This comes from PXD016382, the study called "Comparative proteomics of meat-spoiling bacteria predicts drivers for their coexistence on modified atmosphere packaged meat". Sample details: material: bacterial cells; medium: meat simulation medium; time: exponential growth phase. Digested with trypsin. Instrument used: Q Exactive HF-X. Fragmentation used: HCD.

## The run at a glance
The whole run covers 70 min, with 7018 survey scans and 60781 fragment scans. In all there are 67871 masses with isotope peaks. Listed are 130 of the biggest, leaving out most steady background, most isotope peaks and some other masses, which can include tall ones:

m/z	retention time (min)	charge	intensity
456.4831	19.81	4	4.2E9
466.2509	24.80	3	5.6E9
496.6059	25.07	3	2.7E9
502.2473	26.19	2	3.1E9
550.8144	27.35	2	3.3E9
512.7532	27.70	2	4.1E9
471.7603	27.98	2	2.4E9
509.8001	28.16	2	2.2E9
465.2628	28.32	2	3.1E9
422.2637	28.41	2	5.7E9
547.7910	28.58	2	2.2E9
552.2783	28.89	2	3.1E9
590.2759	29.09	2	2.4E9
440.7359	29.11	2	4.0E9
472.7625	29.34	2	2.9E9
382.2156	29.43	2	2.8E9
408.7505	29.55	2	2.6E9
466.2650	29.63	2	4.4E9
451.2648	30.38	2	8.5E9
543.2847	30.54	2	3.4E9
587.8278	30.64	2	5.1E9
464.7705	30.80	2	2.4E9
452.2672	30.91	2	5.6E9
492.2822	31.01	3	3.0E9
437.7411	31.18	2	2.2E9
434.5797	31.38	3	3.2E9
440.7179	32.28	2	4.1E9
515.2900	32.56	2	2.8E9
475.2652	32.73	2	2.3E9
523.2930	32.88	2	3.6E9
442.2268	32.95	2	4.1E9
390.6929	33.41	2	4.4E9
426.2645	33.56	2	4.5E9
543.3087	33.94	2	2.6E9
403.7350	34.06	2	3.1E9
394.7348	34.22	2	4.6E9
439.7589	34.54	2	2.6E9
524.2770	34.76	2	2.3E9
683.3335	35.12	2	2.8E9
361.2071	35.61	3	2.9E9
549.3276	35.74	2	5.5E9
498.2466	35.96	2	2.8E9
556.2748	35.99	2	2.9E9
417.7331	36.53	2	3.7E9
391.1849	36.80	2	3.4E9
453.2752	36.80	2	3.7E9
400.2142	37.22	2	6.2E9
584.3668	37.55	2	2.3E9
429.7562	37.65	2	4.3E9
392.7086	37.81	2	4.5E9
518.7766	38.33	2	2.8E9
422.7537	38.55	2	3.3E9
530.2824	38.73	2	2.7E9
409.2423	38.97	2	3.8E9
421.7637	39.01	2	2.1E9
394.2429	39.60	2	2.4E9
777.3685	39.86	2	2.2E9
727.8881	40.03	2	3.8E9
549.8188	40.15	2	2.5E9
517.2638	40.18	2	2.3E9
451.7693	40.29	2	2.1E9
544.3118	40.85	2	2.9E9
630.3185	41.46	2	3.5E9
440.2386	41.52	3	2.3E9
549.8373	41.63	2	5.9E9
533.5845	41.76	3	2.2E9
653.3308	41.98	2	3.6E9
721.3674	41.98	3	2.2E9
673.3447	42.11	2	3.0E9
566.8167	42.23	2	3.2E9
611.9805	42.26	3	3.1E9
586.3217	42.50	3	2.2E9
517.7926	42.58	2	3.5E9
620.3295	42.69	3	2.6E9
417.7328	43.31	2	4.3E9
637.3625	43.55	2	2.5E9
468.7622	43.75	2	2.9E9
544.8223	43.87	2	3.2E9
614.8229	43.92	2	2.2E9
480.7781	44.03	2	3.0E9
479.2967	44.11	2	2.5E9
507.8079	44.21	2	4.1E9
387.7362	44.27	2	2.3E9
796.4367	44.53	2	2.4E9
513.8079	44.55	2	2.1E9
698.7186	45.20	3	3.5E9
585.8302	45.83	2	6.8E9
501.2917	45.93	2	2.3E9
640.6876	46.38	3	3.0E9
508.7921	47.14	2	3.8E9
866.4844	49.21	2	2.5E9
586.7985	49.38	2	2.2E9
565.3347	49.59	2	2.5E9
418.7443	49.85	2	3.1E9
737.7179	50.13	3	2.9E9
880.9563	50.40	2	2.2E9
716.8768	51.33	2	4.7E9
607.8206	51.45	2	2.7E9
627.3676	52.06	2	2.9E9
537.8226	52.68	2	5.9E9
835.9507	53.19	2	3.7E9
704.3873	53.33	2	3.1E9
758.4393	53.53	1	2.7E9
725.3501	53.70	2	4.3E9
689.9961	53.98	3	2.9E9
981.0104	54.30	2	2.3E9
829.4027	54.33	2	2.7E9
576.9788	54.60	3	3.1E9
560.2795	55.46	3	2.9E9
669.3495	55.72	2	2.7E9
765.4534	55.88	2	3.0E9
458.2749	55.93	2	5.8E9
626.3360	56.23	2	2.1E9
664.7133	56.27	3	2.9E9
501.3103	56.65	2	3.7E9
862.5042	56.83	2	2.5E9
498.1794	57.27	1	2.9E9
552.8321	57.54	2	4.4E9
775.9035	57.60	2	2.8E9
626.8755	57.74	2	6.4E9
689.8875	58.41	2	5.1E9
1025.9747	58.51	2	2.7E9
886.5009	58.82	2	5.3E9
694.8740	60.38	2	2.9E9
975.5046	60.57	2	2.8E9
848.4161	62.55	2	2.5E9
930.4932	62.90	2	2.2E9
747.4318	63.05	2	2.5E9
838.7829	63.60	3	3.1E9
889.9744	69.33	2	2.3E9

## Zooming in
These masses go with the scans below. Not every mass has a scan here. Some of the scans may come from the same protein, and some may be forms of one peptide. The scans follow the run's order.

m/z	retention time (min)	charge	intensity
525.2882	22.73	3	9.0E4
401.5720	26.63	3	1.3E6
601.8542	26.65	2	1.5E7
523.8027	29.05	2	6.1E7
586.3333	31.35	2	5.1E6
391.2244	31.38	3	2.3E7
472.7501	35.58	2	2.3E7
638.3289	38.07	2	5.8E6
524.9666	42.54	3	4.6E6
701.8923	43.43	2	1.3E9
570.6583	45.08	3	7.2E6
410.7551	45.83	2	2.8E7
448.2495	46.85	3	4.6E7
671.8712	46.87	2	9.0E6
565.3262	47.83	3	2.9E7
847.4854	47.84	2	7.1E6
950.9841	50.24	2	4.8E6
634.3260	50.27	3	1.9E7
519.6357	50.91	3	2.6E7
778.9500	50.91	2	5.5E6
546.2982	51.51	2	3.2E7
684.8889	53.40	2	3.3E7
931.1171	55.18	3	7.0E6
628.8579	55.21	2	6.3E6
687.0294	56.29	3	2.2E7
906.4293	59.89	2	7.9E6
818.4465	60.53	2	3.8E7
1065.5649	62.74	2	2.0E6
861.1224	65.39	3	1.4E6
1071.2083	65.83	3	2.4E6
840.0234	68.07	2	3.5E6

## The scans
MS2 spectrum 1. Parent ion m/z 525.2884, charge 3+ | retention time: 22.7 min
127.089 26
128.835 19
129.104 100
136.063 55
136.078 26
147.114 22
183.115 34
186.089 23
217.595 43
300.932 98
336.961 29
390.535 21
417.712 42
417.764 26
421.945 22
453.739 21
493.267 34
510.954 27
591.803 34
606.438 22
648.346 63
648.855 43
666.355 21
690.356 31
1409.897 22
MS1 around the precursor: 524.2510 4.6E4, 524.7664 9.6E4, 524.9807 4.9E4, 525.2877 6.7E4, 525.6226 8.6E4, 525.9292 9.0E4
Explained peaks: -
Candidate sequences: no reliable match

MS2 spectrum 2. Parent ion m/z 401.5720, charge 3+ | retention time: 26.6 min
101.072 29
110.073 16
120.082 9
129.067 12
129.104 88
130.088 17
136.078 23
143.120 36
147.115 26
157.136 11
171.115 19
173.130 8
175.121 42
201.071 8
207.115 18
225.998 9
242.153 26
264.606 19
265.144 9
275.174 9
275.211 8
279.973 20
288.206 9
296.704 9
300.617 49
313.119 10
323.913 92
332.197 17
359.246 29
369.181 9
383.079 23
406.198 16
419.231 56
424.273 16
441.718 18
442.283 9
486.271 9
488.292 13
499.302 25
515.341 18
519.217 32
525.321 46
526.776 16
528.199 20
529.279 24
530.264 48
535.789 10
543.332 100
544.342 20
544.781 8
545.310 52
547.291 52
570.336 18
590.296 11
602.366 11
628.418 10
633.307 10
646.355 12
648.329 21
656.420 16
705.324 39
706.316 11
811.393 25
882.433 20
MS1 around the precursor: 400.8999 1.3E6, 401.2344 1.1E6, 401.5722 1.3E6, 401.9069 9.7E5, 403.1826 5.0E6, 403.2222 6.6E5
Explained peaks: 147.115 is y1 +K; 275.174 is y3 +GA; 332.197 is y4 +G; 419.231 is y5 +S; 547.291 is y6 +Q; 442.283 is b4; 543.332 is b5 +T; 656.420 is b6 +I; 129.104 is y1-H2O; 130.088 is y1-NH3; 529.279 is y6-H2O; 530.264 is y6-NH3; 265.144 is y6-H2O++; 424.273 is b4-H2O; 525.321 is b5-H2O; 515.341 is a5; 101.072 is imm Q
Candidate sequences:
* RLATTIQSGGAK [99%]
From: NADH-dependent flavin oxidoreductase (KII88_00610, A0AB35FWR2)

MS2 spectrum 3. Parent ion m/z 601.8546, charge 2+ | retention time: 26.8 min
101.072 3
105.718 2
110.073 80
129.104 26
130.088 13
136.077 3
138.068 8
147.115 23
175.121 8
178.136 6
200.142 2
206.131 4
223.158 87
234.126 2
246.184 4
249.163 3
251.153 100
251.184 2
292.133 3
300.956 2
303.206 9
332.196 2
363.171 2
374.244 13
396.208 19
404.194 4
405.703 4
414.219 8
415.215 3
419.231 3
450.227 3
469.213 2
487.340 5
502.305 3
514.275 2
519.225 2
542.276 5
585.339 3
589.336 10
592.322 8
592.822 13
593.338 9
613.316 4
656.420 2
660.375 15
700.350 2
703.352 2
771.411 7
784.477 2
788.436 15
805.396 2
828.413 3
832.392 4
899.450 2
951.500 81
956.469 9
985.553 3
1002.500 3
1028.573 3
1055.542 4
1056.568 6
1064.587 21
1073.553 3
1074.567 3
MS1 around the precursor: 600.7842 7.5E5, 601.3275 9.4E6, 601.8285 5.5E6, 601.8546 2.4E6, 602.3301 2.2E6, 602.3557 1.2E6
The same neutral mass as scan 2, in a different charge state and at about the same time. Shared peaks include scan 2's b6, y1, y4 and y5.
Explained peaks: 147.115 is y1 +K; 332.196 is y4 +GGA; 419.231 is y5 +S; 660.375 is y7 +IQ; 656.420 is b6; 784.477 is b7 +Q; 985.553 is b10 +SGG; 129.104 is y1-H2O; 130.088 is y1-NH3; 200.142 is y2-H2O; 593.338 is precursor-NH3++; 101.072 is imm Q
Candidate sequences:
* RLATTIQSGGAK [90%]
From: NADH-dependent flavin oxidoreductase (KII88_00610, A0AB35FWR2)
Probably co-isolated: HLYQASQAGVK/2 at m/z 601.32, with 246.184 is y2; 251.153 is b2; 303.206 is y3; 374.244 is y4; 414.219 is b3; 502.305 is y5; 542.276 is b4; 589.336 is y6; 613.316 is b5; 700.350 is b6; 788.436 is y8; 828.413 is b7; 899.450 is b8; 951.500 is y9; 956.469 is b9; 1055.542 is b10; 1064.587 is y10

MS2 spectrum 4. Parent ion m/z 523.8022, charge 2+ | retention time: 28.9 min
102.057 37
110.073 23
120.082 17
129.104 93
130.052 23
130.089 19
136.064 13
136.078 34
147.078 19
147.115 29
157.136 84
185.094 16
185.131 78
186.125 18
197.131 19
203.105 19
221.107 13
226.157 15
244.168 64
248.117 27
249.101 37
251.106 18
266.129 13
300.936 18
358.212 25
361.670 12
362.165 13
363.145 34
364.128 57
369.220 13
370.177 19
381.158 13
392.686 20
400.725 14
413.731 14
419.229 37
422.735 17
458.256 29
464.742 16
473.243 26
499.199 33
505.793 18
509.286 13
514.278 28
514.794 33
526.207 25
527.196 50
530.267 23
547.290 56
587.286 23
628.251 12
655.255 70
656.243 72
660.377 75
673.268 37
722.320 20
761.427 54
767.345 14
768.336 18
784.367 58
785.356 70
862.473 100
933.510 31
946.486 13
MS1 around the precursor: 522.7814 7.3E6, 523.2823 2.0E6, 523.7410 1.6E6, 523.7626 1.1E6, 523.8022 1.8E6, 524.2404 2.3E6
Compared with scan 2, the neutral mass is about 156.10 Da lighter. Shared peaks include scan 2's y1, y5 and y6.
Explained peaks: 147.115 is y1 +K; 419.229 is y5; 547.290 is y6 +Q; 660.377 is y7 +I; 761.427 is y8 +T; 862.473 is y9 +T; 933.510 is y10 +A; 185.131 is b2 +LA; 129.104 is y1-H2O; 130.089 is y1-NH3; 530.267 is y6-NH3; 422.735 is y9-H2O++; 458.256 is y10-H2O++; 369.220 is b4-H2O; 157.136 is a2; 514.794 is precursor-H2O++
Candidate sequences:
* LATTIQSGGAK [99%]
From: NADH-dependent flavin oxidoreductase (KII88_00610, A0AB35FWR2)

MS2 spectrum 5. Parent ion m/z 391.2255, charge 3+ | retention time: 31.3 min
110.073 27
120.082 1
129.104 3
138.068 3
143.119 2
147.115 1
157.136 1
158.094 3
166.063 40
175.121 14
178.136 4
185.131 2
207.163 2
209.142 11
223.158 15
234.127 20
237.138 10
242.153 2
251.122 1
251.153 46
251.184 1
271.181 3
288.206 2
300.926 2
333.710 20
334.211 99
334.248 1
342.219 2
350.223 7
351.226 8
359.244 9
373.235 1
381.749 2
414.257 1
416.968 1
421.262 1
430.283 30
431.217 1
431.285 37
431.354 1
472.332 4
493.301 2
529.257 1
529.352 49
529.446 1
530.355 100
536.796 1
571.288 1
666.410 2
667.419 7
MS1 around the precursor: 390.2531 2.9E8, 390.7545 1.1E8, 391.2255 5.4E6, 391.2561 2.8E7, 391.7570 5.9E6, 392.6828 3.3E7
Explained peaks: 175.121 is y1 +R; 288.206 is y2 +I; 359.244 is y3 +A; 472.332 is y4 +L; 536.796 is y9++; 342.219 is b3 +VKN; 571.288 is b5 +ND; 158.094 is y1-NH3; 271.181 is y2-NH3
Candidate sequences:
* VKNNDELAIR [90%]
From: NADH-dependent flavin oxidoreductase (KII88_00610, A0AB35FWR2)
Probably co-isolated: IHVAAIR/2 at m/z 390.25, with 251.153 is b2; 350.223 is b3; 421.262 is b4; 430.283 is y4; 529.352 is y5; 666.410 is y6

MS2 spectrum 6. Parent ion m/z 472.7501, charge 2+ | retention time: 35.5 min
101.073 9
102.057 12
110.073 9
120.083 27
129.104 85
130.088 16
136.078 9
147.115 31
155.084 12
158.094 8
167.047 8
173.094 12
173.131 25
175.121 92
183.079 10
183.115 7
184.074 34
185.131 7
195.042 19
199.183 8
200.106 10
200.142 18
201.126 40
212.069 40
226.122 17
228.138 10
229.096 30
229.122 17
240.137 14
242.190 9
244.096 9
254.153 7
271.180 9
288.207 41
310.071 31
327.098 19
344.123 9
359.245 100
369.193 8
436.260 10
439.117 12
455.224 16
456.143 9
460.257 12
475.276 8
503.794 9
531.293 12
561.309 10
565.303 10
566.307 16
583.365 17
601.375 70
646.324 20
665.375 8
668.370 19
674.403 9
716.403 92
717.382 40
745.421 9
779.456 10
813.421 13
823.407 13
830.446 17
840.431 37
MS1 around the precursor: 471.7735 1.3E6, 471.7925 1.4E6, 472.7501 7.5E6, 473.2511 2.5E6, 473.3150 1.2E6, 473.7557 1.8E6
Against scan 5, this peptide measures about 227.17 Da lighter. Recurring here: that scan's y1, y2 and y3. Moved by the same mass: scan 5's b5 to 344.123 (b3 here).
Explained peaks: 175.121 is y1 +R; 288.207 is y2 +I; 359.245 is y3 +A; 601.375 is y5 +EL; 716.403 is y6 +D; 830.446 is y7 +N; 229.096 is b2 +NN; 344.123 is b3 +D; 158.094 is y1-NH3; 271.180 is y2-NH3; 583.365 is y5-H2O; 813.421 is y7-NH3; 212.069 is b2-NH3; 327.098 is b3-NH3; 456.143 is b4-NH3; 185.131 is LA internal; 102.057 is imm E
Candidate sequences:
* NNDELAIR [99%]
From: NADH-dependent flavin oxidoreductase (KII88_00610, A0AB35FWR2)

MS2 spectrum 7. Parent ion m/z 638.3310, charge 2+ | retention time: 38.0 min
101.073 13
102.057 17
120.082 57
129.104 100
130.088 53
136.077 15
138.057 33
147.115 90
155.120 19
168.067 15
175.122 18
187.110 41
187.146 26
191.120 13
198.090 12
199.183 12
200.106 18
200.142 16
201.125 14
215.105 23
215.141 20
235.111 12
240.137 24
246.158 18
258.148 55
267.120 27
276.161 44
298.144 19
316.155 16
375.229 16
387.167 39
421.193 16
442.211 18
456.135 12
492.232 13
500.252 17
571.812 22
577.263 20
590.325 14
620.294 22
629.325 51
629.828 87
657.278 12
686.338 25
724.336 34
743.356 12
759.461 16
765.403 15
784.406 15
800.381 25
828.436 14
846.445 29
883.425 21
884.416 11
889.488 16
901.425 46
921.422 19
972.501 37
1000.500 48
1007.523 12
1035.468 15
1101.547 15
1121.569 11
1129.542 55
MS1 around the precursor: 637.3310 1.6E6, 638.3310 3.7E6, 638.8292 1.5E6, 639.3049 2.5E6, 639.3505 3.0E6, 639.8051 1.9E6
Explained peaks: 147.115 is y1 +K; 276.161 is y2 +E; 375.229 is y3 +V; 590.325 is y6 +GGT; 889.488 is y8 +IW; 387.167 is b3 +RDD; 500.252 is b4 +I; 686.338 is b5 +W; 743.356 is b6 +G; 800.381 is b7 +G; 901.425 is b8 +T; 1000.500 is b9 +V; 1129.542 is b10 +E; 129.104 is y1-H2O; 130.088 is y1-NH3; 258.148 is y2-H2O; 1101.547 is y10-H2O; 883.425 is b8-H2O; 442.211 is b8-H2O++; 972.501 is a9; 629.325 is precursor-H2O++; 102.057 is imm E
Candidate sequences:
* RDDIWGGTVEK [99%]
From: NADH-dependent flavin oxidoreductase (KII88_00610, A0AB35FWR2)

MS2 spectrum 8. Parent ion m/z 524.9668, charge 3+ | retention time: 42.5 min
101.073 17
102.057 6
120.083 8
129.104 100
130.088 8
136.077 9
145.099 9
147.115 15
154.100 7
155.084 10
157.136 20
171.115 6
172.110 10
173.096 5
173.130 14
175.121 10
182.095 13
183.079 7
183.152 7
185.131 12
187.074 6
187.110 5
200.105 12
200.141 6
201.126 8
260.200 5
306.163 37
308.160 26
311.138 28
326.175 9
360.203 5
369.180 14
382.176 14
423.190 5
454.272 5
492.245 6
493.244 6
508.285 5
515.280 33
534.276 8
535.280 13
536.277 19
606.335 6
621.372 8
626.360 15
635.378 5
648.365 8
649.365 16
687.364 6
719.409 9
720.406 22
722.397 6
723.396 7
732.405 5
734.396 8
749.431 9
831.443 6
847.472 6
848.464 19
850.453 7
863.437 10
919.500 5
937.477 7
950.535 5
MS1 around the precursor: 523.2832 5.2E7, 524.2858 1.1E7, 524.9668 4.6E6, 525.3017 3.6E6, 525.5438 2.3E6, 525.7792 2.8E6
Explained peaks: 147.115 is y1 +K; 260.200 is y2 +L; 508.285 is y4 +M(ox)T; 621.372 is y5 +L; 749.431 is y6 +Q; 173.096 is b2 +TA; 626.360 is b6; 129.104 is y1-H2O; 130.088 is y1-NH3; 732.405 is y6-NH3; 155.084 is b2-H2O; 145.099 is a2; 101.073 is imm Q
Candidate sequences:
* TAKPIDPTQLM(ox)TLK [90%]
From: NADH-dependent flavin oxidoreductase (KII88_00610, A0AB35FWR2)

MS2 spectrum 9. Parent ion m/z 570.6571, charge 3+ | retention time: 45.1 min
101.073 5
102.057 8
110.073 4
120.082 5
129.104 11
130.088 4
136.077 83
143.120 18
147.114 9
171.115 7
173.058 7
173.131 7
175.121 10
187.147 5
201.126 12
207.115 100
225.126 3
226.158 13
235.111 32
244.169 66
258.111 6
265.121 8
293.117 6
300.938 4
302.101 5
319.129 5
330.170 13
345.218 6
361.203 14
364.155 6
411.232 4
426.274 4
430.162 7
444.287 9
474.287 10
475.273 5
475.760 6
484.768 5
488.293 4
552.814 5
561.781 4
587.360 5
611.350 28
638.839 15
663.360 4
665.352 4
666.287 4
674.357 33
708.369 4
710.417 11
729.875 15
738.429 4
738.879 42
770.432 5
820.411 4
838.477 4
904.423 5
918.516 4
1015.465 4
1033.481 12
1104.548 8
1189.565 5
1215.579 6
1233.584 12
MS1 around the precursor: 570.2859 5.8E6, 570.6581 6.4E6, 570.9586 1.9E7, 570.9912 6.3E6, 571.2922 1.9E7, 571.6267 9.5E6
Explained peaks: 175.121 is y1 +R; 587.360 is y5; 918.516 is y8 +IM(ox)A; 663.360 is y12++; 770.432 is y14++ +TL; 171.115 is b2 +AV; 738.429 is y14-CH4SO++; 143.120 is a2; 244.169 is a3; 110.073 is imm H
Candidate sequences:
* AVTLGNHVIM(ox)APTTLR [90%]
From: NADH-dependent flavin oxidoreductase (KII88_00610, A0AB35FWR2)

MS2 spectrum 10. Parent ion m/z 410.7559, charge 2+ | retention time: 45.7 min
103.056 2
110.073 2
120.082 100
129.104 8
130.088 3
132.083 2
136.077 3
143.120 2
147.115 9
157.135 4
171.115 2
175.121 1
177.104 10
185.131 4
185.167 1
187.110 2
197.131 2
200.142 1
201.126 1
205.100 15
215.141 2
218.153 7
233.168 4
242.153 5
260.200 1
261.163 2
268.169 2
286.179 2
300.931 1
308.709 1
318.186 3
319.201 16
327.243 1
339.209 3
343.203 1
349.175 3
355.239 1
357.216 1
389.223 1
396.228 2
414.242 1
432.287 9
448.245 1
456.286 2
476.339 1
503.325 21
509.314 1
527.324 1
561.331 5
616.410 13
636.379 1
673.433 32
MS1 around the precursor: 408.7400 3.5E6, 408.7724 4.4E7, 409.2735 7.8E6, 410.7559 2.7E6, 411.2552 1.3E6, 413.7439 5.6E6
Explained peaks: 147.115 is y1 +K; 218.153 is y2 +A; 319.201 is y3 +T; 432.287 is y4 +I; 503.325 is y5 +A; 616.410 is y6 +L; 308.709 is y6++; 673.433 is y7 +G; 205.100 is b2 +FG; 318.186 is b3 +L; 389.223 is b4 +A; 129.104 is y1-H2O; 130.088 is y1-NH3; 200.142 is y2-H2O; 201.126 is y2-NH3; 177.104 is a2; 143.120 is GL-CO internal; 157.135 is LA-CO internal; 171.115 is GL internal; 185.131 is LA internal; 197.131 is IT-H2O internal; 215.141 is IT internal; 242.153 is GLA internal; 268.169 is AIT-H2O internal; 286.179 is AIT internal; 355.239 is GLAI internal; 357.216 is AITA internal; 120.082 is imm F
Candidate sequences:
* FGLAITAK [99%]
From: NADH-dependent flavin oxidoreductase (KII88_00610, A0AB35FWR2)

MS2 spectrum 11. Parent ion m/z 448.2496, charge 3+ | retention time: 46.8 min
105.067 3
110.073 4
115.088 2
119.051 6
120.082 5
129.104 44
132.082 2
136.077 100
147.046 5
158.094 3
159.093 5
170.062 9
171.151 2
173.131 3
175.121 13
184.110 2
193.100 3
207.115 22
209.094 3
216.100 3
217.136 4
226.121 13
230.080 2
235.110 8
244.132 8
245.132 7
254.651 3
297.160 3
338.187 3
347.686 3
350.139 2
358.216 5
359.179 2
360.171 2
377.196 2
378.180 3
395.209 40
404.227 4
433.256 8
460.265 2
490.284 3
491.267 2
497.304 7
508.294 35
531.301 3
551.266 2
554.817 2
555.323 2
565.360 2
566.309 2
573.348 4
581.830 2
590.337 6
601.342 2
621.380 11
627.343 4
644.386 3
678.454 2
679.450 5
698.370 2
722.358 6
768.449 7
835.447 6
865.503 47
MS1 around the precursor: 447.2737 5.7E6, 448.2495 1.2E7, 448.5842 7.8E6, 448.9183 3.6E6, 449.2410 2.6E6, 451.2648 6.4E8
Explained peaks: 175.121 is y1 +R; 338.187 is y2 +Y; 395.209 is y3 +G; 508.294 is y4 +L; 254.651 is y4++; 621.380 is y5 +L; 768.449 is y6 +F; 865.503 is y7 +P; 433.256 is y7++; 497.304 is y8++ +K; 554.817 is y9++ +D; 590.337 is y10++ +A; 235.110 is b2 +YA; 350.139 is b3 +D; 722.358 is b6 +KPF; 835.447 is b7 +L; 158.094 is y1-NH3; 377.196 is y3-H2O; 378.180 is y3-NH3; 490.284 is y4-H2O; 491.267 is y4-NH3; 207.115 is a2; 217.136 is PF-CO internal; 244.132 is DK internal; 245.132 is PF internal; 358.216 is PFL internal; 120.082 is imm F; 136.077 is imm Y; 555.323 is y9++ M+1
Candidate sequences:
* YADKPFLLGYR [99%]
From: NADH-dependent flavin oxidoreductase (KII88_00610, A0AB35FWR2)

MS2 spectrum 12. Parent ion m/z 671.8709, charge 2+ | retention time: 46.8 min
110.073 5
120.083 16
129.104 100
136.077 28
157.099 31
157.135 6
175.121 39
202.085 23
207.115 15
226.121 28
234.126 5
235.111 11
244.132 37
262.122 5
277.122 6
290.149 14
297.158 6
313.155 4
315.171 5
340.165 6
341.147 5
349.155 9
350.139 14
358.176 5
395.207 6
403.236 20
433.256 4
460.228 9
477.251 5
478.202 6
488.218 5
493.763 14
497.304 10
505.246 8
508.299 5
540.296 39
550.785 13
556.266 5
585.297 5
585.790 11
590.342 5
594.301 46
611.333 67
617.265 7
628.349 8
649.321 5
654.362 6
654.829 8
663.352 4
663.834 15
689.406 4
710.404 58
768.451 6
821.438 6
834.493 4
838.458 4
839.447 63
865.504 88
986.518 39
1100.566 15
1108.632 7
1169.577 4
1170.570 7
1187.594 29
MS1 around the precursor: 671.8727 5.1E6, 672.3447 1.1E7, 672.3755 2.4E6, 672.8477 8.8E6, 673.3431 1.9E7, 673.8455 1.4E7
The same neutral mass as scan 11, in a different charge state and at about the same time. The peaks in common include that scan's y1, y3, y4, y6, y7, y7++, y8++ and y10++.
Explained peaks: 175.121 is y1 +R; 395.207 is y3 +GY; 508.299 is y4 +L; 768.451 is y6 +FL; 865.504 is y7 +P; 433.256 is y7++; 497.304 is y8++ +K; 1108.632 is y9 +D; 590.342 is y10++ +A; 235.111 is b2 +YA; 350.139 is b3 +D; 460.228 is b4-H2O; 207.115 is a2; 663.352 is precursor-NH3++; 315.171 is ADK internal; 120.083 is imm F; 136.077 is imm Y
Candidate sequences:
* YADKPFLLGYR [99%]
From: NADH-dependent flavin oxidoreductase (KII88_00610, A0AB35FWR2)

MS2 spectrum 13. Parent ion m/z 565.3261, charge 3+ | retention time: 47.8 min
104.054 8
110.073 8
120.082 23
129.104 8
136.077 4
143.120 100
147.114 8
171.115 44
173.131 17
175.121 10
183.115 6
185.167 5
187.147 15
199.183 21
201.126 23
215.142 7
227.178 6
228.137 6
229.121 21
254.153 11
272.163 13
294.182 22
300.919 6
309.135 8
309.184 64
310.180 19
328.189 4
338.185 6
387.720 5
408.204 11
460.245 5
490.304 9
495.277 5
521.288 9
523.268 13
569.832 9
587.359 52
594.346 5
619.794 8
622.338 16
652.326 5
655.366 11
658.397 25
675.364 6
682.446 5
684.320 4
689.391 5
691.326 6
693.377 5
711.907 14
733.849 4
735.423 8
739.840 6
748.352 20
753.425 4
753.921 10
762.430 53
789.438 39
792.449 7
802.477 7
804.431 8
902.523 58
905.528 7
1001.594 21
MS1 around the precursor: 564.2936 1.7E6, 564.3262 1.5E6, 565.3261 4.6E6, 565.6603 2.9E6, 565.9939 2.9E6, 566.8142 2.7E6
Against scan 9, this peptide measures about 15.99 Da lighter. Shared peaks include scan 9's b2, y1 and y5. Shifted by that mass, divided by the ion's charge: that scan's y8 to 902.523, y12++ to 655.366, y14++ to 762.430.
Explained peaks: 175.121 is y1 +R; 490.304 is y4 +TTL; 587.359 is y5 +P; 294.182 is y5++; 658.397 is y6 +A; 789.438 is y7 +M; 902.523 is y8 +I; 1001.594 is y9 +V; 569.832 is y10++ +H; 655.366 is y12++ +GN; 711.907 is y13++ +L; 762.430 is y14++ +T; 171.115 is b2 +AV; 272.163 is b3 +T; 693.377 is b7; 792.449 is b8 +V; 905.528 is b9 +I; 753.425 is y14-H2O++; 753.921 is y14-NH3++; 254.153 is b3-H2O; 675.364 is b7-H2O; 338.185 is b7-H2O++; 387.720 is b8-H2O++; 143.120 is a2; 173.131 is VT-CO internal; 183.115 is VT-H2O internal; 187.147 is TL-CO internal; 201.126 is VT internal; 215.142 is TL internal; 309.135 is GNH internal; 408.204 is GNHV internal; 104.054 is imm M; 110.073 is imm H
Candidate sequences:
* AVTLGNHVIMAPTTLR [99%]
From: NADH-dependent flavin oxidoreductase (KII88_00610, A0AB35FWR2)

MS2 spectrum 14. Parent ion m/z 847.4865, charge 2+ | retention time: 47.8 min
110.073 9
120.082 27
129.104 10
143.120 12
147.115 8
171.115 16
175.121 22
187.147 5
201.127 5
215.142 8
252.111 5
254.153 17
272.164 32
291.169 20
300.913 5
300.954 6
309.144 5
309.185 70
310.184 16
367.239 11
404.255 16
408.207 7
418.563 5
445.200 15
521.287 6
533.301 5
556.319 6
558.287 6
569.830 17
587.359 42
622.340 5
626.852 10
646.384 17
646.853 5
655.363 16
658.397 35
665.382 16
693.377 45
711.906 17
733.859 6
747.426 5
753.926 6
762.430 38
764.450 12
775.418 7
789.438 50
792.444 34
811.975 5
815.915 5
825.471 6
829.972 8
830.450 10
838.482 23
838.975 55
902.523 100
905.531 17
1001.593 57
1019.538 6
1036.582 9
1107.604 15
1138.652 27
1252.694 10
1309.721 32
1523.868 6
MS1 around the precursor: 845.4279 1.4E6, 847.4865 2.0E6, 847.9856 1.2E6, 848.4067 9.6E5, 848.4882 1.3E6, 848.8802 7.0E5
The same neutral mass as scan 13, in a different charge state and at about the same time. The peaks in common include scan 13's y6, y7, y8, y9, y10++, y12++, y13++ and y14++.
Explained peaks: 175.121 is y1 +R; 587.359 is y5; 658.397 is y6 +A; 789.438 is y7 +M; 902.523 is y8 +I; 1001.593 is y9 +V; 1138.652 is y10 +H; 569.830 is y10++; 1252.694 is y11 +N; 626.852 is y11++; 1309.721 is y12 +G; 655.363 is y12++; 711.906 is y13++ +L; 762.430 is y14++ +T; 171.115 is b2 +AV; 272.164 is b3 +T; 556.319 is b6 +LGN; 693.377 is b7 +H; 792.444 is b8 +V; 905.531 is b9 +I; 1036.582 is b10 +M; 1107.604 is b11 +A; 646.853 is y12-NH3++; 254.153 is b3-H2O; 367.239 is b4-H2O; 775.418 is b8-NH3; 1019.538 is b10-NH3; 143.120 is a2; 665.382 is a7; 764.450 is a8; 838.482 is precursor-H2O++; 838.975 is precursor-NH3++; 187.147 is TL-CO internal; 201.127 is VT internal; 215.142 is TL internal; 252.111 is NH internal; 408.207 is GNHV internal; 110.073 is imm H
Candidate sequences:
* AVTLGNHVIMAPTTLR [99%]
From: NADH-dependent flavin oxidoreductase (KII88_00610, A0AB35FWR2)

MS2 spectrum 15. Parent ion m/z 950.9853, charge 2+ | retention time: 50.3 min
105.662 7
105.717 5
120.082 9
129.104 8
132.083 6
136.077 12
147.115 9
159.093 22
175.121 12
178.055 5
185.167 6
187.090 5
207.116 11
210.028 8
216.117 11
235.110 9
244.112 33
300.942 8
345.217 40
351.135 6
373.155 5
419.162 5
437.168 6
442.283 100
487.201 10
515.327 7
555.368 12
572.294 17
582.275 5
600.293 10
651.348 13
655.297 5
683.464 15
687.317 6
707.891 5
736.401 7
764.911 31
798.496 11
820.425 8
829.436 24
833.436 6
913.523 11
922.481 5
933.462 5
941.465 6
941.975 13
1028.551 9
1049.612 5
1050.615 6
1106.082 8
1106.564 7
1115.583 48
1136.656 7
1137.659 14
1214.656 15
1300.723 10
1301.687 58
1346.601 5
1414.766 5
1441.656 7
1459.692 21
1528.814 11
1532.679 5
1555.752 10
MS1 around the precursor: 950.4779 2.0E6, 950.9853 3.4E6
Explained peaks: 175.121 is y1 +R; 442.283 is y4 +PGL; 555.368 is y5 +I; 683.464 is y6 +K; 798.496 is y7 +D; 913.523 is y8 +D; 1028.551 is y9 +D; 1115.583 is y10 +S; 1214.656 is y11 +V; 1301.687 is y12 +S; 651.348 is y12++; 1414.766 is y13 +I; 707.891 is y13++; 736.401 is y14++ +G; 1528.814 is y15 +G; 764.911 is y15++; 829.436 is y16++ +E; 922.481 is y17++ +W; 244.112 is b2 +GW; 373.155 is b3 +E; 487.201 is b5 +GG; 687.317 is b7 +IS; 1346.601 is b13; 1459.692 is b14 +I; 820.425 is y16-H2O++; 582.275 is b6-H2O; 216.117 is a2; 941.975 is precursor-H2O++; 159.093 is imm W
Candidate sequences:
* GWEGGISVSDDDKIPGLR [99%]
From: NADH-dependent flavin oxidoreductase (KII88_00610, A0AB35FWR2)
Probably co-isolated: SFSDYYSGVQHIGIPTK/2 at m/z 949.98, with 147.115 is y1; 235.110 is b2; 345.217 is y3; 515.327 is y5; 1136.656 is y11; 1441.656 is b13

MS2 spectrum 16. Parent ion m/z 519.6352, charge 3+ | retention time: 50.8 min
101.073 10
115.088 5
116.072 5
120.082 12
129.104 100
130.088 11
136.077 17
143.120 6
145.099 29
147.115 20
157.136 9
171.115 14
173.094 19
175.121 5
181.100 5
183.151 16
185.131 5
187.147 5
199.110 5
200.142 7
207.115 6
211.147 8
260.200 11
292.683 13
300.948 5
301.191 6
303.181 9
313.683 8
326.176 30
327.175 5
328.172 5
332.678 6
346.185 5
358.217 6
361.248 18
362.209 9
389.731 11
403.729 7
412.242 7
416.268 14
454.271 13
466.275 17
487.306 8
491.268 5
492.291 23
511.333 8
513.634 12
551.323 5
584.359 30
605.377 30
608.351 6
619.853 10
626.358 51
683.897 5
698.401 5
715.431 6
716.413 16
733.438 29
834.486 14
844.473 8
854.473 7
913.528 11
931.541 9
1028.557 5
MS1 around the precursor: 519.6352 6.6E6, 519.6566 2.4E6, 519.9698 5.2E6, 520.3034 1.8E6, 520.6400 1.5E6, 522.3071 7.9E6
Compared with scan 8, this peptide measures about 15.99 Da lighter. The peaks in common include that scan's b2, b6, y1 and y2. Shifted by that mass: that scan's y4 to 492.291, y5 to 605.377, y6 to 733.438.
Explained peaks: 147.115 is y1 +K; 260.200 is y2 +L; 361.248 is y3 +T; 492.291 is y4 +M; 605.377 is y5 +L; 733.438 is y6 +Q; 834.486 is y7 +T; 931.541 is y8 +P; 466.275 is y8++; 173.094 is b2 +TA; 301.191 is b3 +K; 511.333 is b5 +PI; 626.358 is b6 +D; 313.683 is b6++; 362.209 is b7++ +P; 129.104 is y1-H2O; 130.088 is y1-NH3; 715.431 is y6-H2O; 716.413 is y6-NH3; 358.217 is y6-H2O++; 913.528 is y8-H2O; 1028.557 is y9-H2O; 619.853 is y11-H2O++; 683.897 is y12-H2O++; 608.351 is b6-H2O; 403.729 is b8-H2O++; 145.099 is a2; 513.634 is precursor-H2O+++; 171.115 is PT-CO internal; 181.100 is PT-H2O internal; 183.151 is PI-CO internal; 199.110 is PT internal; 200.142 is AK internal; 211.147 is PI internal; 326.176 is PID internal; 328.172 is LMT-H2O internal; 346.185 is LMT internal; 454.271 is KPID internal; 101.073 is imm Q
Candidate sequences:
* TAKPIDPTQLMTLK [99%]
From: NADH-dependent flavin oxidoreductase (KII88_00610, A0AB35FWR2)

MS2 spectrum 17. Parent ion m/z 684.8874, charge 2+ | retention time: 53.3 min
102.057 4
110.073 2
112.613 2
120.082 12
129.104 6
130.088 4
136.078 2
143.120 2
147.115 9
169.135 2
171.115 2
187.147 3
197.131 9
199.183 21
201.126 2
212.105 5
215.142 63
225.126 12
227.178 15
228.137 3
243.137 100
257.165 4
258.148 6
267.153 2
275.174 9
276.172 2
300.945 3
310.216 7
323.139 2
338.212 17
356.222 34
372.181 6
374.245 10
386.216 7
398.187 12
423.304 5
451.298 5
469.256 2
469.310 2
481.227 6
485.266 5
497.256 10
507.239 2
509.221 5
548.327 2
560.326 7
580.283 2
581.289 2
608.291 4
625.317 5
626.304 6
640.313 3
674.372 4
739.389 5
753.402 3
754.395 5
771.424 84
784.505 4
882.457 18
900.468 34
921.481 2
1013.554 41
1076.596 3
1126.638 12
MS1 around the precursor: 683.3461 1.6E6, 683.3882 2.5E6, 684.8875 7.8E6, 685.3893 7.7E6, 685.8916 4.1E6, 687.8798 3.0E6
Explained peaks: 147.115 is y1 +K; 275.174 is y2 +Q; 374.245 is y3 +V; 560.326 is y4 +W; 674.372 is y5 +N; 771.424 is y6 +P; 386.216 is y6++; 900.468 is y7 +E; 1013.554 is y8 +I; 1126.638 is y9 +I; 243.137 is b2 +EL; 356.222 is b3 +I; 469.310 is b4 +I; 129.104 is y1-H2O; 130.088 is y1-NH3; 257.165 is y2-H2O; 258.148 is y2-NH3; 754.395 is y6-NH3; 882.457 is y7-H2O; 225.126 is b2-H2O; 338.212 is b3-H2O; 451.298 is b4-H2O; 1076.596 is b9-H2O; 102.057 is a1; 215.142 is a2; 199.183 is LI-CO internal; 212.105 is PN internal; 227.178 is LI internal; 228.137 is VQ internal; 398.187 is PNW internal; 497.256 is PNWV internal; 625.317 is PNWVQ internal
Candidate sequences:
* ELIIEPNWVQK [99%]
From: NADH-dependent flavin oxidoreductase (KII88_00610, A0AB35FWR2)

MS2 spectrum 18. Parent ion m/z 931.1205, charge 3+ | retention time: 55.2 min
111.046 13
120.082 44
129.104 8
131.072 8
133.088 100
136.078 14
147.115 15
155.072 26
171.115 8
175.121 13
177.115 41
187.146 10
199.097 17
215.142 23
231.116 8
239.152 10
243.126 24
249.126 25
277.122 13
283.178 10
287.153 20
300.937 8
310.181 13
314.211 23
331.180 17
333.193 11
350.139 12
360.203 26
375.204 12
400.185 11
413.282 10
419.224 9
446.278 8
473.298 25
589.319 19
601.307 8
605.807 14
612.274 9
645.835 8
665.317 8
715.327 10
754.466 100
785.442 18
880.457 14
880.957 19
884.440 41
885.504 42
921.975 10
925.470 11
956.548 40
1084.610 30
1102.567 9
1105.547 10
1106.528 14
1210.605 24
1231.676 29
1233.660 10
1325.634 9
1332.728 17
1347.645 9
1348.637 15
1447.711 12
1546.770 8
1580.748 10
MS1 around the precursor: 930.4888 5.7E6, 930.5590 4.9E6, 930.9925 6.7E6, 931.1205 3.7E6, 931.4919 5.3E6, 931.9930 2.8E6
Explained peaks: 147.115 is y1 +K; 310.181 is y2 +Y; 601.307 is y4 +QY; 884.440 is y6 +PW; 1210.605 is y9 +PTQ; 605.807 is y9++; 1325.634 is y10 +D; 589.319 is b5; 785.442 is b7 +PV; 1102.567 is b10 +TTD; 1580.748 is b14; 129.104 is y1-H2O; 287.153 is b2-NH3; 1447.711 is b13-H2O; 120.082 is imm F; 136.078 is imm Y
Candidate sequences:
* FRN(deam)GLPVTTDSEFDPTQPWQYYK as its M+1 isotope [90%]
From: NADH-dependent flavin oxidoreductase (KII88_00610, A0AB35FWR2)

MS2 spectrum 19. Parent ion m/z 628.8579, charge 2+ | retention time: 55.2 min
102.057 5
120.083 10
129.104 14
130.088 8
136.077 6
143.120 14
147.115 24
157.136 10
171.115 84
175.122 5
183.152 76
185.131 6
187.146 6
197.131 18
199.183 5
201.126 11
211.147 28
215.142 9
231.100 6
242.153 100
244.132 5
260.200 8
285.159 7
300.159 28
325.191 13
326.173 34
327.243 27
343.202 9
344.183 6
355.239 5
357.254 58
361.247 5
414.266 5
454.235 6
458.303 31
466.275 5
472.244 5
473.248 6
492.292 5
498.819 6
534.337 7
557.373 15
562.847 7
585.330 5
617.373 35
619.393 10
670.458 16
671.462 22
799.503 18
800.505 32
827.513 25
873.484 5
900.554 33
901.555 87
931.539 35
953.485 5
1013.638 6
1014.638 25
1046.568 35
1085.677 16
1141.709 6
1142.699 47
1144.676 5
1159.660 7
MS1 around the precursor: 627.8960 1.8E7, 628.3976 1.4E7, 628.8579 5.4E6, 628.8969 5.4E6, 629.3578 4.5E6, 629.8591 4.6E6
Compared with scan 16, this peptide measures about 300.18 Da lighter. The peaks in common include scan 16's y1, y2, y3, y4, y8 and y8++. Moved by the same mass: scan 16's b5 to 211.147 (b2 here), b6 to 326.173 (b3 here).
Explained peaks: 147.115 is y1 +K; 260.200 is y2 +L; 361.247 is y3 +T; 492.292 is y4 +M; 931.539 is y8; 466.275 is y8++; 1046.568 is y9 +D; 1159.660 is y10 +I; 211.147 is b2 +PI; 326.173 is b3 +D; 129.104 is y1-H2O; 130.088 is y1-NH3; 183.152 is a2; 325.191 is TQL-H2O internal; 343.202 is TQL internal
Candidate sequences:
* PIDPTQLMTLK [99%]
From: NADH-dependent flavin oxidoreductase (KII88_00610, A0AB35FWR2)

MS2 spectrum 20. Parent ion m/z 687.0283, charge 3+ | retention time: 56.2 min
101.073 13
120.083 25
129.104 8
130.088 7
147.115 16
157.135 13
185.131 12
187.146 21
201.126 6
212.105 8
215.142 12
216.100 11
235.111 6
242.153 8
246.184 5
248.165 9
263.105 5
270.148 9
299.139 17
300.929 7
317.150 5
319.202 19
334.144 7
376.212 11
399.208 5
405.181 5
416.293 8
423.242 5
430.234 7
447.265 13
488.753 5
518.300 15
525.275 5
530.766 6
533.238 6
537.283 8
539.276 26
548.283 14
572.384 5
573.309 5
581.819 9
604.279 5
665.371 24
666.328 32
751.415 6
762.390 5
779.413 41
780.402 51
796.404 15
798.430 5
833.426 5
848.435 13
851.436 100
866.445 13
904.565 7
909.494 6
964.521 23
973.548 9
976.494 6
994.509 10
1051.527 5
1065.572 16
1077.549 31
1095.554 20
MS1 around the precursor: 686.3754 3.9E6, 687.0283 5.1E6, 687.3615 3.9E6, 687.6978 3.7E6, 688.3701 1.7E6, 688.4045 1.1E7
Explained peaks: 147.115 is y1 +K; 248.165 is y2 +T; 319.202 is y3 +A; 447.265 is y4 +Q; 518.300 is y5 +A; 665.371 is y6 +F; 780.402 is y7 +D; 851.436 is y8 +A; 964.521 is y9 +I; 1065.572 is y10 +T; 185.131 is b2 +AL; 423.242 is b4 +TH; 537.283 is b5 +N; 666.328 is b6 +E; 779.413 is b7 +I; 866.445 is b8 +S; 994.509 is b9 +Q; 1095.554 is b10 +T; 548.283 is b10++; 129.104 is y1-H2O; 130.088 is y1-NH3; 430.234 is y4-NH3; 833.426 is y8-H2O; 762.390 is b7-NH3; 848.435 is b8-H2O; 976.494 is b9-H2O; 488.753 is b9-H2O++; 1077.549 is b10-H2O; 539.276 is b10-H2O++; 157.135 is a2; 751.415 is a7; 187.146 is LT-CO internal; 201.126 is IS internal; 215.142 is LT internal; 216.100 is SQ internal; 235.111 is DF-CO internal; 263.105 is DF internal; 299.139 is SQT-H2O internal; 317.150 is SQT internal; 334.144 is ADF internal; 405.181 is ADFA internal; 101.073 is imm Q; 120.083 is imm F
Candidate sequences:
* ALTHNEISQTIADFAQATK [99%]
From: NADH-dependent flavin oxidoreductase (KII88_00610, A0AB35FWR2)

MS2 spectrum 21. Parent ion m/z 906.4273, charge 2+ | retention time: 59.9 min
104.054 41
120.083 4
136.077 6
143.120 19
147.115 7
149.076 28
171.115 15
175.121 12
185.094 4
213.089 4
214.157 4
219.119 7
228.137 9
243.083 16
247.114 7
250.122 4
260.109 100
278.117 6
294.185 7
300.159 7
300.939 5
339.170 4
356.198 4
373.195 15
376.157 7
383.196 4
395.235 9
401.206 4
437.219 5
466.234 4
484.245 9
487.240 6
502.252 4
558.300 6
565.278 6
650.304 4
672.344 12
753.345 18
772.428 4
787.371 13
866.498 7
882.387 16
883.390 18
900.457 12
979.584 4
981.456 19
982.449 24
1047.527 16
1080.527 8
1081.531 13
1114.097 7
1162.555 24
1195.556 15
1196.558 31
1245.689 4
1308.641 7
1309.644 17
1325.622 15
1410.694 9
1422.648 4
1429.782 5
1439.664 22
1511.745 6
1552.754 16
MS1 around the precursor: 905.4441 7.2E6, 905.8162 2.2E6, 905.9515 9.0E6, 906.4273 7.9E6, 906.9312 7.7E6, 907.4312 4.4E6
Explained peaks: 147.115 is y1 +K; 294.185 is y2 +F; 395.235 is y3 +T; 558.300 is y4 +Y; 672.344 is y5 +N; 787.371 is y6 +D; 900.457 is y7 +L; 1047.527 is y8 +F; 1162.555 is y9 +D; 1325.622 is y10 +Y; 1439.664 is y11 +N; 1552.754 is y12 +I; 260.109 is b2 +MQ; 373.195 is b3 +I; 487.240 is b4 +N; 650.304 is b5 +Y; 1422.648 is y11-NH3; 243.083 is b2-NH3; 228.137 is IN internal; 250.122 is NY-CO internal; 278.117 is NY internal; 356.198 is QIN internal; 104.054 is imm M; 120.083 is imm F; 136.077 is imm Y
Candidate sequences:
* MQINYDFLDNYTFK [99%]
From: NADH-dependent flavin oxidoreductase (KII88_00610, A0AB35FWR2)
Probably co-isolated: GIETTLDVVEGMQFDR/2 at m/z 905.45, with 171.115 is b2; 175.121 is y1; 300.159 is b3; 401.206 is b4; 437.219 is y3; 565.278 is y4; 753.345 is y6; 882.387 is y7; 981.456 is y8; 1080.527 is y9; 1195.556 is y10; 1308.641 is y11

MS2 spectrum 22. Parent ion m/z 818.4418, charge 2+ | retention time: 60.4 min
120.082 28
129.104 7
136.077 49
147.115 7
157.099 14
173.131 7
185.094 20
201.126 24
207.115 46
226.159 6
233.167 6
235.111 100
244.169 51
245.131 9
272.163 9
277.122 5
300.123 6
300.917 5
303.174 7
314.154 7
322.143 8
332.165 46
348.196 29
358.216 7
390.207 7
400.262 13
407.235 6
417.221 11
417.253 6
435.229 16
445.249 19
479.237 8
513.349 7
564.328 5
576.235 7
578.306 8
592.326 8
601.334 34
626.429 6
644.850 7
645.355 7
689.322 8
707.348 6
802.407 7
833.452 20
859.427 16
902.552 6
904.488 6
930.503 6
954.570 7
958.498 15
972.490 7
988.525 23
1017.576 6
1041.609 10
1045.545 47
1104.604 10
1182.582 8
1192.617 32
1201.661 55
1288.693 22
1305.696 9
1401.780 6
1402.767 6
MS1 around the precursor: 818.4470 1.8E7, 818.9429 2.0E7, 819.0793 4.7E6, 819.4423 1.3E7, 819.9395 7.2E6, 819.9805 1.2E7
Explained peaks: 147.115 is y1 +K; 244.169 is y2 +P; 400.262 is y4 +GV; 513.349 is y5 +L; 626.429 is y6 +L; 902.552 is y8 +FE; 1017.576 is y9 +D; 1201.661 is y11 +P(ox)A; 601.334 is y11++; 1288.693 is y12 +S; 644.850 is y12++; 1401.780 is y13 +L; 235.111 is b2 +YA; 348.196 is b3 +L; 435.229 is b4 +S; 129.104 is y1-H2O; 226.159 is y2-H2O; 592.326 is y11-H2O++; 417.221 is b4-H2O; 207.115 is a2; 407.235 is a4; 157.099 is GV internal; 173.131 is LS-CO internal; 185.094 is P(ox)A internal; 201.126 is LS internal; 272.163 is ALS internal; 277.122 is FE internal; 300.123 is P(ox)AD internal; 390.207 is FEL internal; 576.235 is P(ox)ADFE internal; 689.322 is P(ox)ADFEL internal; 120.082 is imm F; 136.077 is imm Y; 645.355 is y12++ M+1
Candidate sequences:
* YALSP(ox)ADFELLGVPK [60%]
From: NADH-dependent flavin oxidoreductase (KII88_00610, A0AB35FWR2), if the peptide is right

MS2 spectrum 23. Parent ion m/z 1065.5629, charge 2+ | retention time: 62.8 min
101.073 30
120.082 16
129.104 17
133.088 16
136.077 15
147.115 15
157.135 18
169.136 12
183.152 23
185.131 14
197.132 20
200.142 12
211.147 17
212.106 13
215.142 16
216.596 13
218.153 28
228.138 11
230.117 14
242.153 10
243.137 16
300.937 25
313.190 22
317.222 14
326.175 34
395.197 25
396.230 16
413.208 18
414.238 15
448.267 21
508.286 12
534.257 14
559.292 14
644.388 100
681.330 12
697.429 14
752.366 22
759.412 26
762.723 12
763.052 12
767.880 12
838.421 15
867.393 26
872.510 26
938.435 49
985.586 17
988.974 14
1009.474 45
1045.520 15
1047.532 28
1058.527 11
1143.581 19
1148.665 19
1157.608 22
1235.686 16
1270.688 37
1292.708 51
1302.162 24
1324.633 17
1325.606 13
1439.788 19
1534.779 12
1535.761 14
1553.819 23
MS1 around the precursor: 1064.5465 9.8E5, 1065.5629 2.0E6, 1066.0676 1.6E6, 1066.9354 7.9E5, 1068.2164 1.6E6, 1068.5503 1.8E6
Explained peaks: 147.115 is y1 +K; 218.153 is y2 +A; 317.222 is y3 +V; 448.267 is y4 +M; 644.388 is y6 +PV; 759.412 is y7 +D; 872.510 is y8 +L; 985.586 is y9 +I; 1235.686 is y11 +SY; 1292.708 is y12 +G; 1439.788 is y13 +F; 1553.819 is y14 +N; 185.131 is b2 +AL; 313.190 is b3 +Q; 414.238 is b4 +T; 838.421 is b7 +YNF; 129.104 is y1-H2O; 200.142 is y2-H2O; 396.230 is b4-H2O; 559.292 is b5-H2O; 157.135 is a2; 326.175 is LDP internal; 101.073 is imm Q; 120.082 is imm F; 136.077 is imm Y
Candidate sequences:
* ALQTYNFGSYILDPVMVAK [99%]
From: a variant or close relative of Hydroxymethylpyrimidine/phosphomethylpyrimidine kinase (thiD, A0AB35FY05)

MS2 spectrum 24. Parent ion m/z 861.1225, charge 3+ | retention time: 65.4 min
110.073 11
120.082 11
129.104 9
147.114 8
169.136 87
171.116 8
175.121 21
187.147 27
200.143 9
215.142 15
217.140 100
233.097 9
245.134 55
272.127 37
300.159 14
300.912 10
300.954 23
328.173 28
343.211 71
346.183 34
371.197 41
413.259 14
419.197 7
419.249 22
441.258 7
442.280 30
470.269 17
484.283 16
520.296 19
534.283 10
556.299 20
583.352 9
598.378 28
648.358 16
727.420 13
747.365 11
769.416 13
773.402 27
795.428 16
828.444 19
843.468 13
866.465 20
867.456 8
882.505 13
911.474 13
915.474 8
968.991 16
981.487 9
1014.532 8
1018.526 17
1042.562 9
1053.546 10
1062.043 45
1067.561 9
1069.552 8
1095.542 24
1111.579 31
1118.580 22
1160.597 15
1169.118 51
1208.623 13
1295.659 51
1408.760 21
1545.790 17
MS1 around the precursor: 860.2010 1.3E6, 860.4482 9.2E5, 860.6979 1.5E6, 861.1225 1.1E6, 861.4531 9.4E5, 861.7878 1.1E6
Explained peaks: 175.121 is y1 +R; 419.249 is y3 +PF; 520.296 is y4 +T; 648.358 is y5 +Q; 795.428 is y6 +F; 866.465 is y7 +A; 981.487 is y8 +D; 1095.542 is y9 +N; 1208.623 is y10 +L; 1295.659 is y11 +S; 1408.760 is y12 +L; 1545.790 is y13 +H; 773.402 is y13++; 911.474 is y15++ +YL; 968.991 is y16++ +D; 1018.526 is y17++ +V; 1062.043 is y18++ +S; 1118.580 is y19++ +L; 1169.118 is y20++ +T; 245.134 is b2 +LM; 346.183 is b3 +T; 1053.546 is y18-NH3++; 1160.597 is y20-NH3++; 328.173 is b3-H2O; 441.258 is b4-H2O; 217.140 is a2; 187.147 is TL-CO internal; 215.142 is TL internal; 233.097 is MT internal; 110.073 is imm H; 120.082 is imm F
Candidate sequences:
* LMTLSVDYLHLSLNDAFQTPFR [99%]
From: NADH-dependent flavin oxidoreductase (KII88_00610, A0AB35FWR2)

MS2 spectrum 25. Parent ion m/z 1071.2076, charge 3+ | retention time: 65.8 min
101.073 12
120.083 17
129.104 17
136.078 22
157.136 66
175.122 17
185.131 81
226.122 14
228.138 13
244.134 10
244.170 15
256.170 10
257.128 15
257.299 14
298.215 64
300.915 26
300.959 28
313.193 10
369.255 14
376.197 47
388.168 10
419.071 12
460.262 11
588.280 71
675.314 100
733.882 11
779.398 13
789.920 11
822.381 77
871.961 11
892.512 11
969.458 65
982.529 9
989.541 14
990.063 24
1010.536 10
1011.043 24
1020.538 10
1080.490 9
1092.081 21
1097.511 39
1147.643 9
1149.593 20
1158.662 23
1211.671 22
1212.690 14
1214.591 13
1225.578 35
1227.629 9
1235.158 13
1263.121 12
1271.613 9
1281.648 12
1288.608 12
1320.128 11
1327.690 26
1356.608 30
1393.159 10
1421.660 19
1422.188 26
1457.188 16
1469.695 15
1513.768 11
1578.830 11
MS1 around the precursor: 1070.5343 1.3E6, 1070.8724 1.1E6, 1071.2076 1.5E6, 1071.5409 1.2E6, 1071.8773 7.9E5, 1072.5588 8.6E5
Explained peaks: 175.122 is y1 +R; 376.197 is y3 +SN; 588.280 is y5 +PD; 675.314 is y6 +S; 822.381 is y7 +F; 969.458 is y8 +F; 1097.511 is y9 +Q; 1225.578 is y10 +Q; 1356.608 is y11 +M; 1469.695 is y12 +L; 1393.159 is y24++; 1421.660 is y25++ +G; 1457.188 is y26++ +A; 1513.768 is y27++ +L; 185.131 is b2 +AI; 298.215 is b3 +L; 369.255 is b4 +A; 1578.830 is b16; 789.920 is b16++; 1080.490 is y9-NH3; 157.136 is a2; 228.138 is NL internal; 257.128 is QQ internal; 388.168 is MQQ internal; 101.073 is imm Q; 120.083 is imm F; 136.078 is imm Y
Candidate sequences:
* AILAGFDGVELHGANLYLMQQFFSPDSNR as its M+1 isotope [95%]
From: NADH-dependent flavin oxidoreductase (KII88_00610, A0AB35FWR2)

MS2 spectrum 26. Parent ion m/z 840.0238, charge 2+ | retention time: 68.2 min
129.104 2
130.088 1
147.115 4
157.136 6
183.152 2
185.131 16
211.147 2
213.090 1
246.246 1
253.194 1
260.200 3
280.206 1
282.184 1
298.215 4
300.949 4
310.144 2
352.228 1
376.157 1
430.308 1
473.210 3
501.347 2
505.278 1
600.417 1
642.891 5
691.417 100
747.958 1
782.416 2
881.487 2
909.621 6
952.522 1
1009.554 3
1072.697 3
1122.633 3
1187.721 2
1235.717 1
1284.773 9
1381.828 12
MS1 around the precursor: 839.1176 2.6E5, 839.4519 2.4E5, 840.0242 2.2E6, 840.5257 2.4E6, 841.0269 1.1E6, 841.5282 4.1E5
Explained peaks: 147.115 is y1 +K; 260.200 is y2 +L; 430.308 is y4 +GL; 501.347 is y5 +A; 600.417 is y6 +V; 909.621 is y9 +PLV; 1072.697 is y10 +Y; 1187.721 is y11 +D; 1284.773 is y12 +P; 642.891 is y12++; 1381.828 is y13 +P; 691.417 is y13++; 747.958 is y14++ +L; 185.131 is b2 +AI; 298.215 is b3 +L; 129.104 is y1-H2O; 130.088 is y1-NH3; 280.206 is b3-H2O; 157.136 is a2; 183.152 is LP-CO internal; 211.147 is LP internal; 213.090 is PD internal; 310.144 is PPD internal; 376.157 is PDY internal; 473.210 is PPDY internal
Candidate sequences:
* AILPPDYPLVVAGLLK [99%]
From: NADH-dependent flavin oxidoreductase (KII88_00610, A0AB35FWR2)

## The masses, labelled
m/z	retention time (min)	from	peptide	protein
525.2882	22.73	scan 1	not assigned	-
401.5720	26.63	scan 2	RLATTIQSGGAK	NADH-dependent flavin oxidoreductase (A0AB35FWR2)
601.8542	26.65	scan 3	RLATTIQSGGAK	NADH-dependent flavin oxidoreductase (A0AB35FWR2)
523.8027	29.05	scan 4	LATTIQSGGAK	NADH-dependent flavin oxidoreductase (A0AB35FWR2)
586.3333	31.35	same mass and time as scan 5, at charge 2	VKNNDELAIR	NADH-dependent flavin oxidoreductase (A0AB35FWR2)
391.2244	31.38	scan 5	VKNNDELAIR	NADH-dependent flavin oxidoreductase (A0AB35FWR2)
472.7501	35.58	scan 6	NNDELAIR	NADH-dependent flavin oxidoreductase (A0AB35FWR2)
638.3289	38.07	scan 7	RDDIWGGTVEK	NADH-dependent flavin oxidoreductase (A0AB35FWR2)
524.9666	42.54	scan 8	TAKPIDPTQLM(ox)TLK	NADH-dependent flavin oxidoreductase (A0AB35FWR2)
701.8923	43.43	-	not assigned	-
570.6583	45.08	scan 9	AVTLGNHVIM(ox)APTTLR	NADH-dependent flavin oxidoreductase (A0AB35FWR2)
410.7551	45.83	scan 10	FGLAITAK	NADH-dependent flavin oxidoreductase (A0AB35FWR2)
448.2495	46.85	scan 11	YADKPFLLGYR	NADH-dependent flavin oxidoreductase (A0AB35FWR2)
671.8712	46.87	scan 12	YADKPFLLGYR	NADH-dependent flavin oxidoreductase (A0AB35FWR2)
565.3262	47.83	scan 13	AVTLGNHVIMAPTTLR	NADH-dependent flavin oxidoreductase (A0AB35FWR2)
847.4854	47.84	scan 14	AVTLGNHVIMAPTTLR	NADH-dependent flavin oxidoreductase (A0AB35FWR2)
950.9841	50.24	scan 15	GWEGGISVSDDDKIPGLR	NADH-dependent flavin oxidoreductase (A0AB35FWR2)
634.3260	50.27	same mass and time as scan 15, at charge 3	GWEGGISVSDDDKIPGLR	NADH-dependent flavin oxidoreductase (A0AB35FWR2)
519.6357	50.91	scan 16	TAKPIDPTQLMTLK	NADH-dependent flavin oxidoreductase (A0AB35FWR2)
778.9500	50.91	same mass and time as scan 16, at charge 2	TAKPIDPTQLMTLK	NADH-dependent flavin oxidoreductase (A0AB35FWR2)
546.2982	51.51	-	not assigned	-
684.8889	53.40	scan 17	ELIIEPNWVQK	NADH-dependent flavin oxidoreductase (A0AB35FWR2)
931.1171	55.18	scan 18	FRN(deam)GLPVTTDSEFDPTQPWQYYK as its M+1 isotope	NADH-dependent flavin oxidoreductase (A0AB35FWR2)
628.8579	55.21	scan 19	PIDPTQLMTLK	NADH-dependent flavin oxidoreductase (A0AB35FWR2)
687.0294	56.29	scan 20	ALTHNEISQTIADFAQATK	NADH-dependent flavin oxidoreductase (A0AB35FWR2)
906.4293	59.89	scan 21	MQINYDFLDNYTFK	NADH-dependent flavin oxidoreductase (A0AB35FWR2)
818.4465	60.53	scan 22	YALSP(ox)ADFELLGVPK (uncertain)	NADH-dependent flavin oxidoreductase (A0AB35FWR2), if the peptide is right
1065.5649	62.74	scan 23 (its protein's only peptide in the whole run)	ALQTYNFGSYILDPVMVAK	a variant or close relative of thiD (rests on one peptide)
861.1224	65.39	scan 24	LMTLSVDYLHLSLNDAFQTPFR	NADH-dependent flavin oxidoreductase (A0AB35FWR2)
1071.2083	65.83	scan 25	AILAGFDGVELHGANLYLMQQFFSPDSNR as its M+1 isotope	NADH-dependent flavin oxidoreductase (A0AB35FWR2)
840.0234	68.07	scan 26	AILPPDYPLVVAGLLK	NADH-dependent flavin oxidoreductase (A0AB35FWR2)

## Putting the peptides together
- Scans 2, 3, 4, 5, 6, 7, 8, 9, 10, 11, 12, 13, 14, 15, 16, 17, 18, 19, 20, 21, 24, 25 and 26: 18 peptides of NADH-dependent flavin oxidoreductase (KII88_00610, A0AB35FWR2). These scans cover residues 1-14, 17-32, 71-100, 140-158, 160-199, 203-210, 218-228, 251-272, 286-301, 324-344, 369-391 and 397-410 of its 412 residues. Scan 22 may belong here too.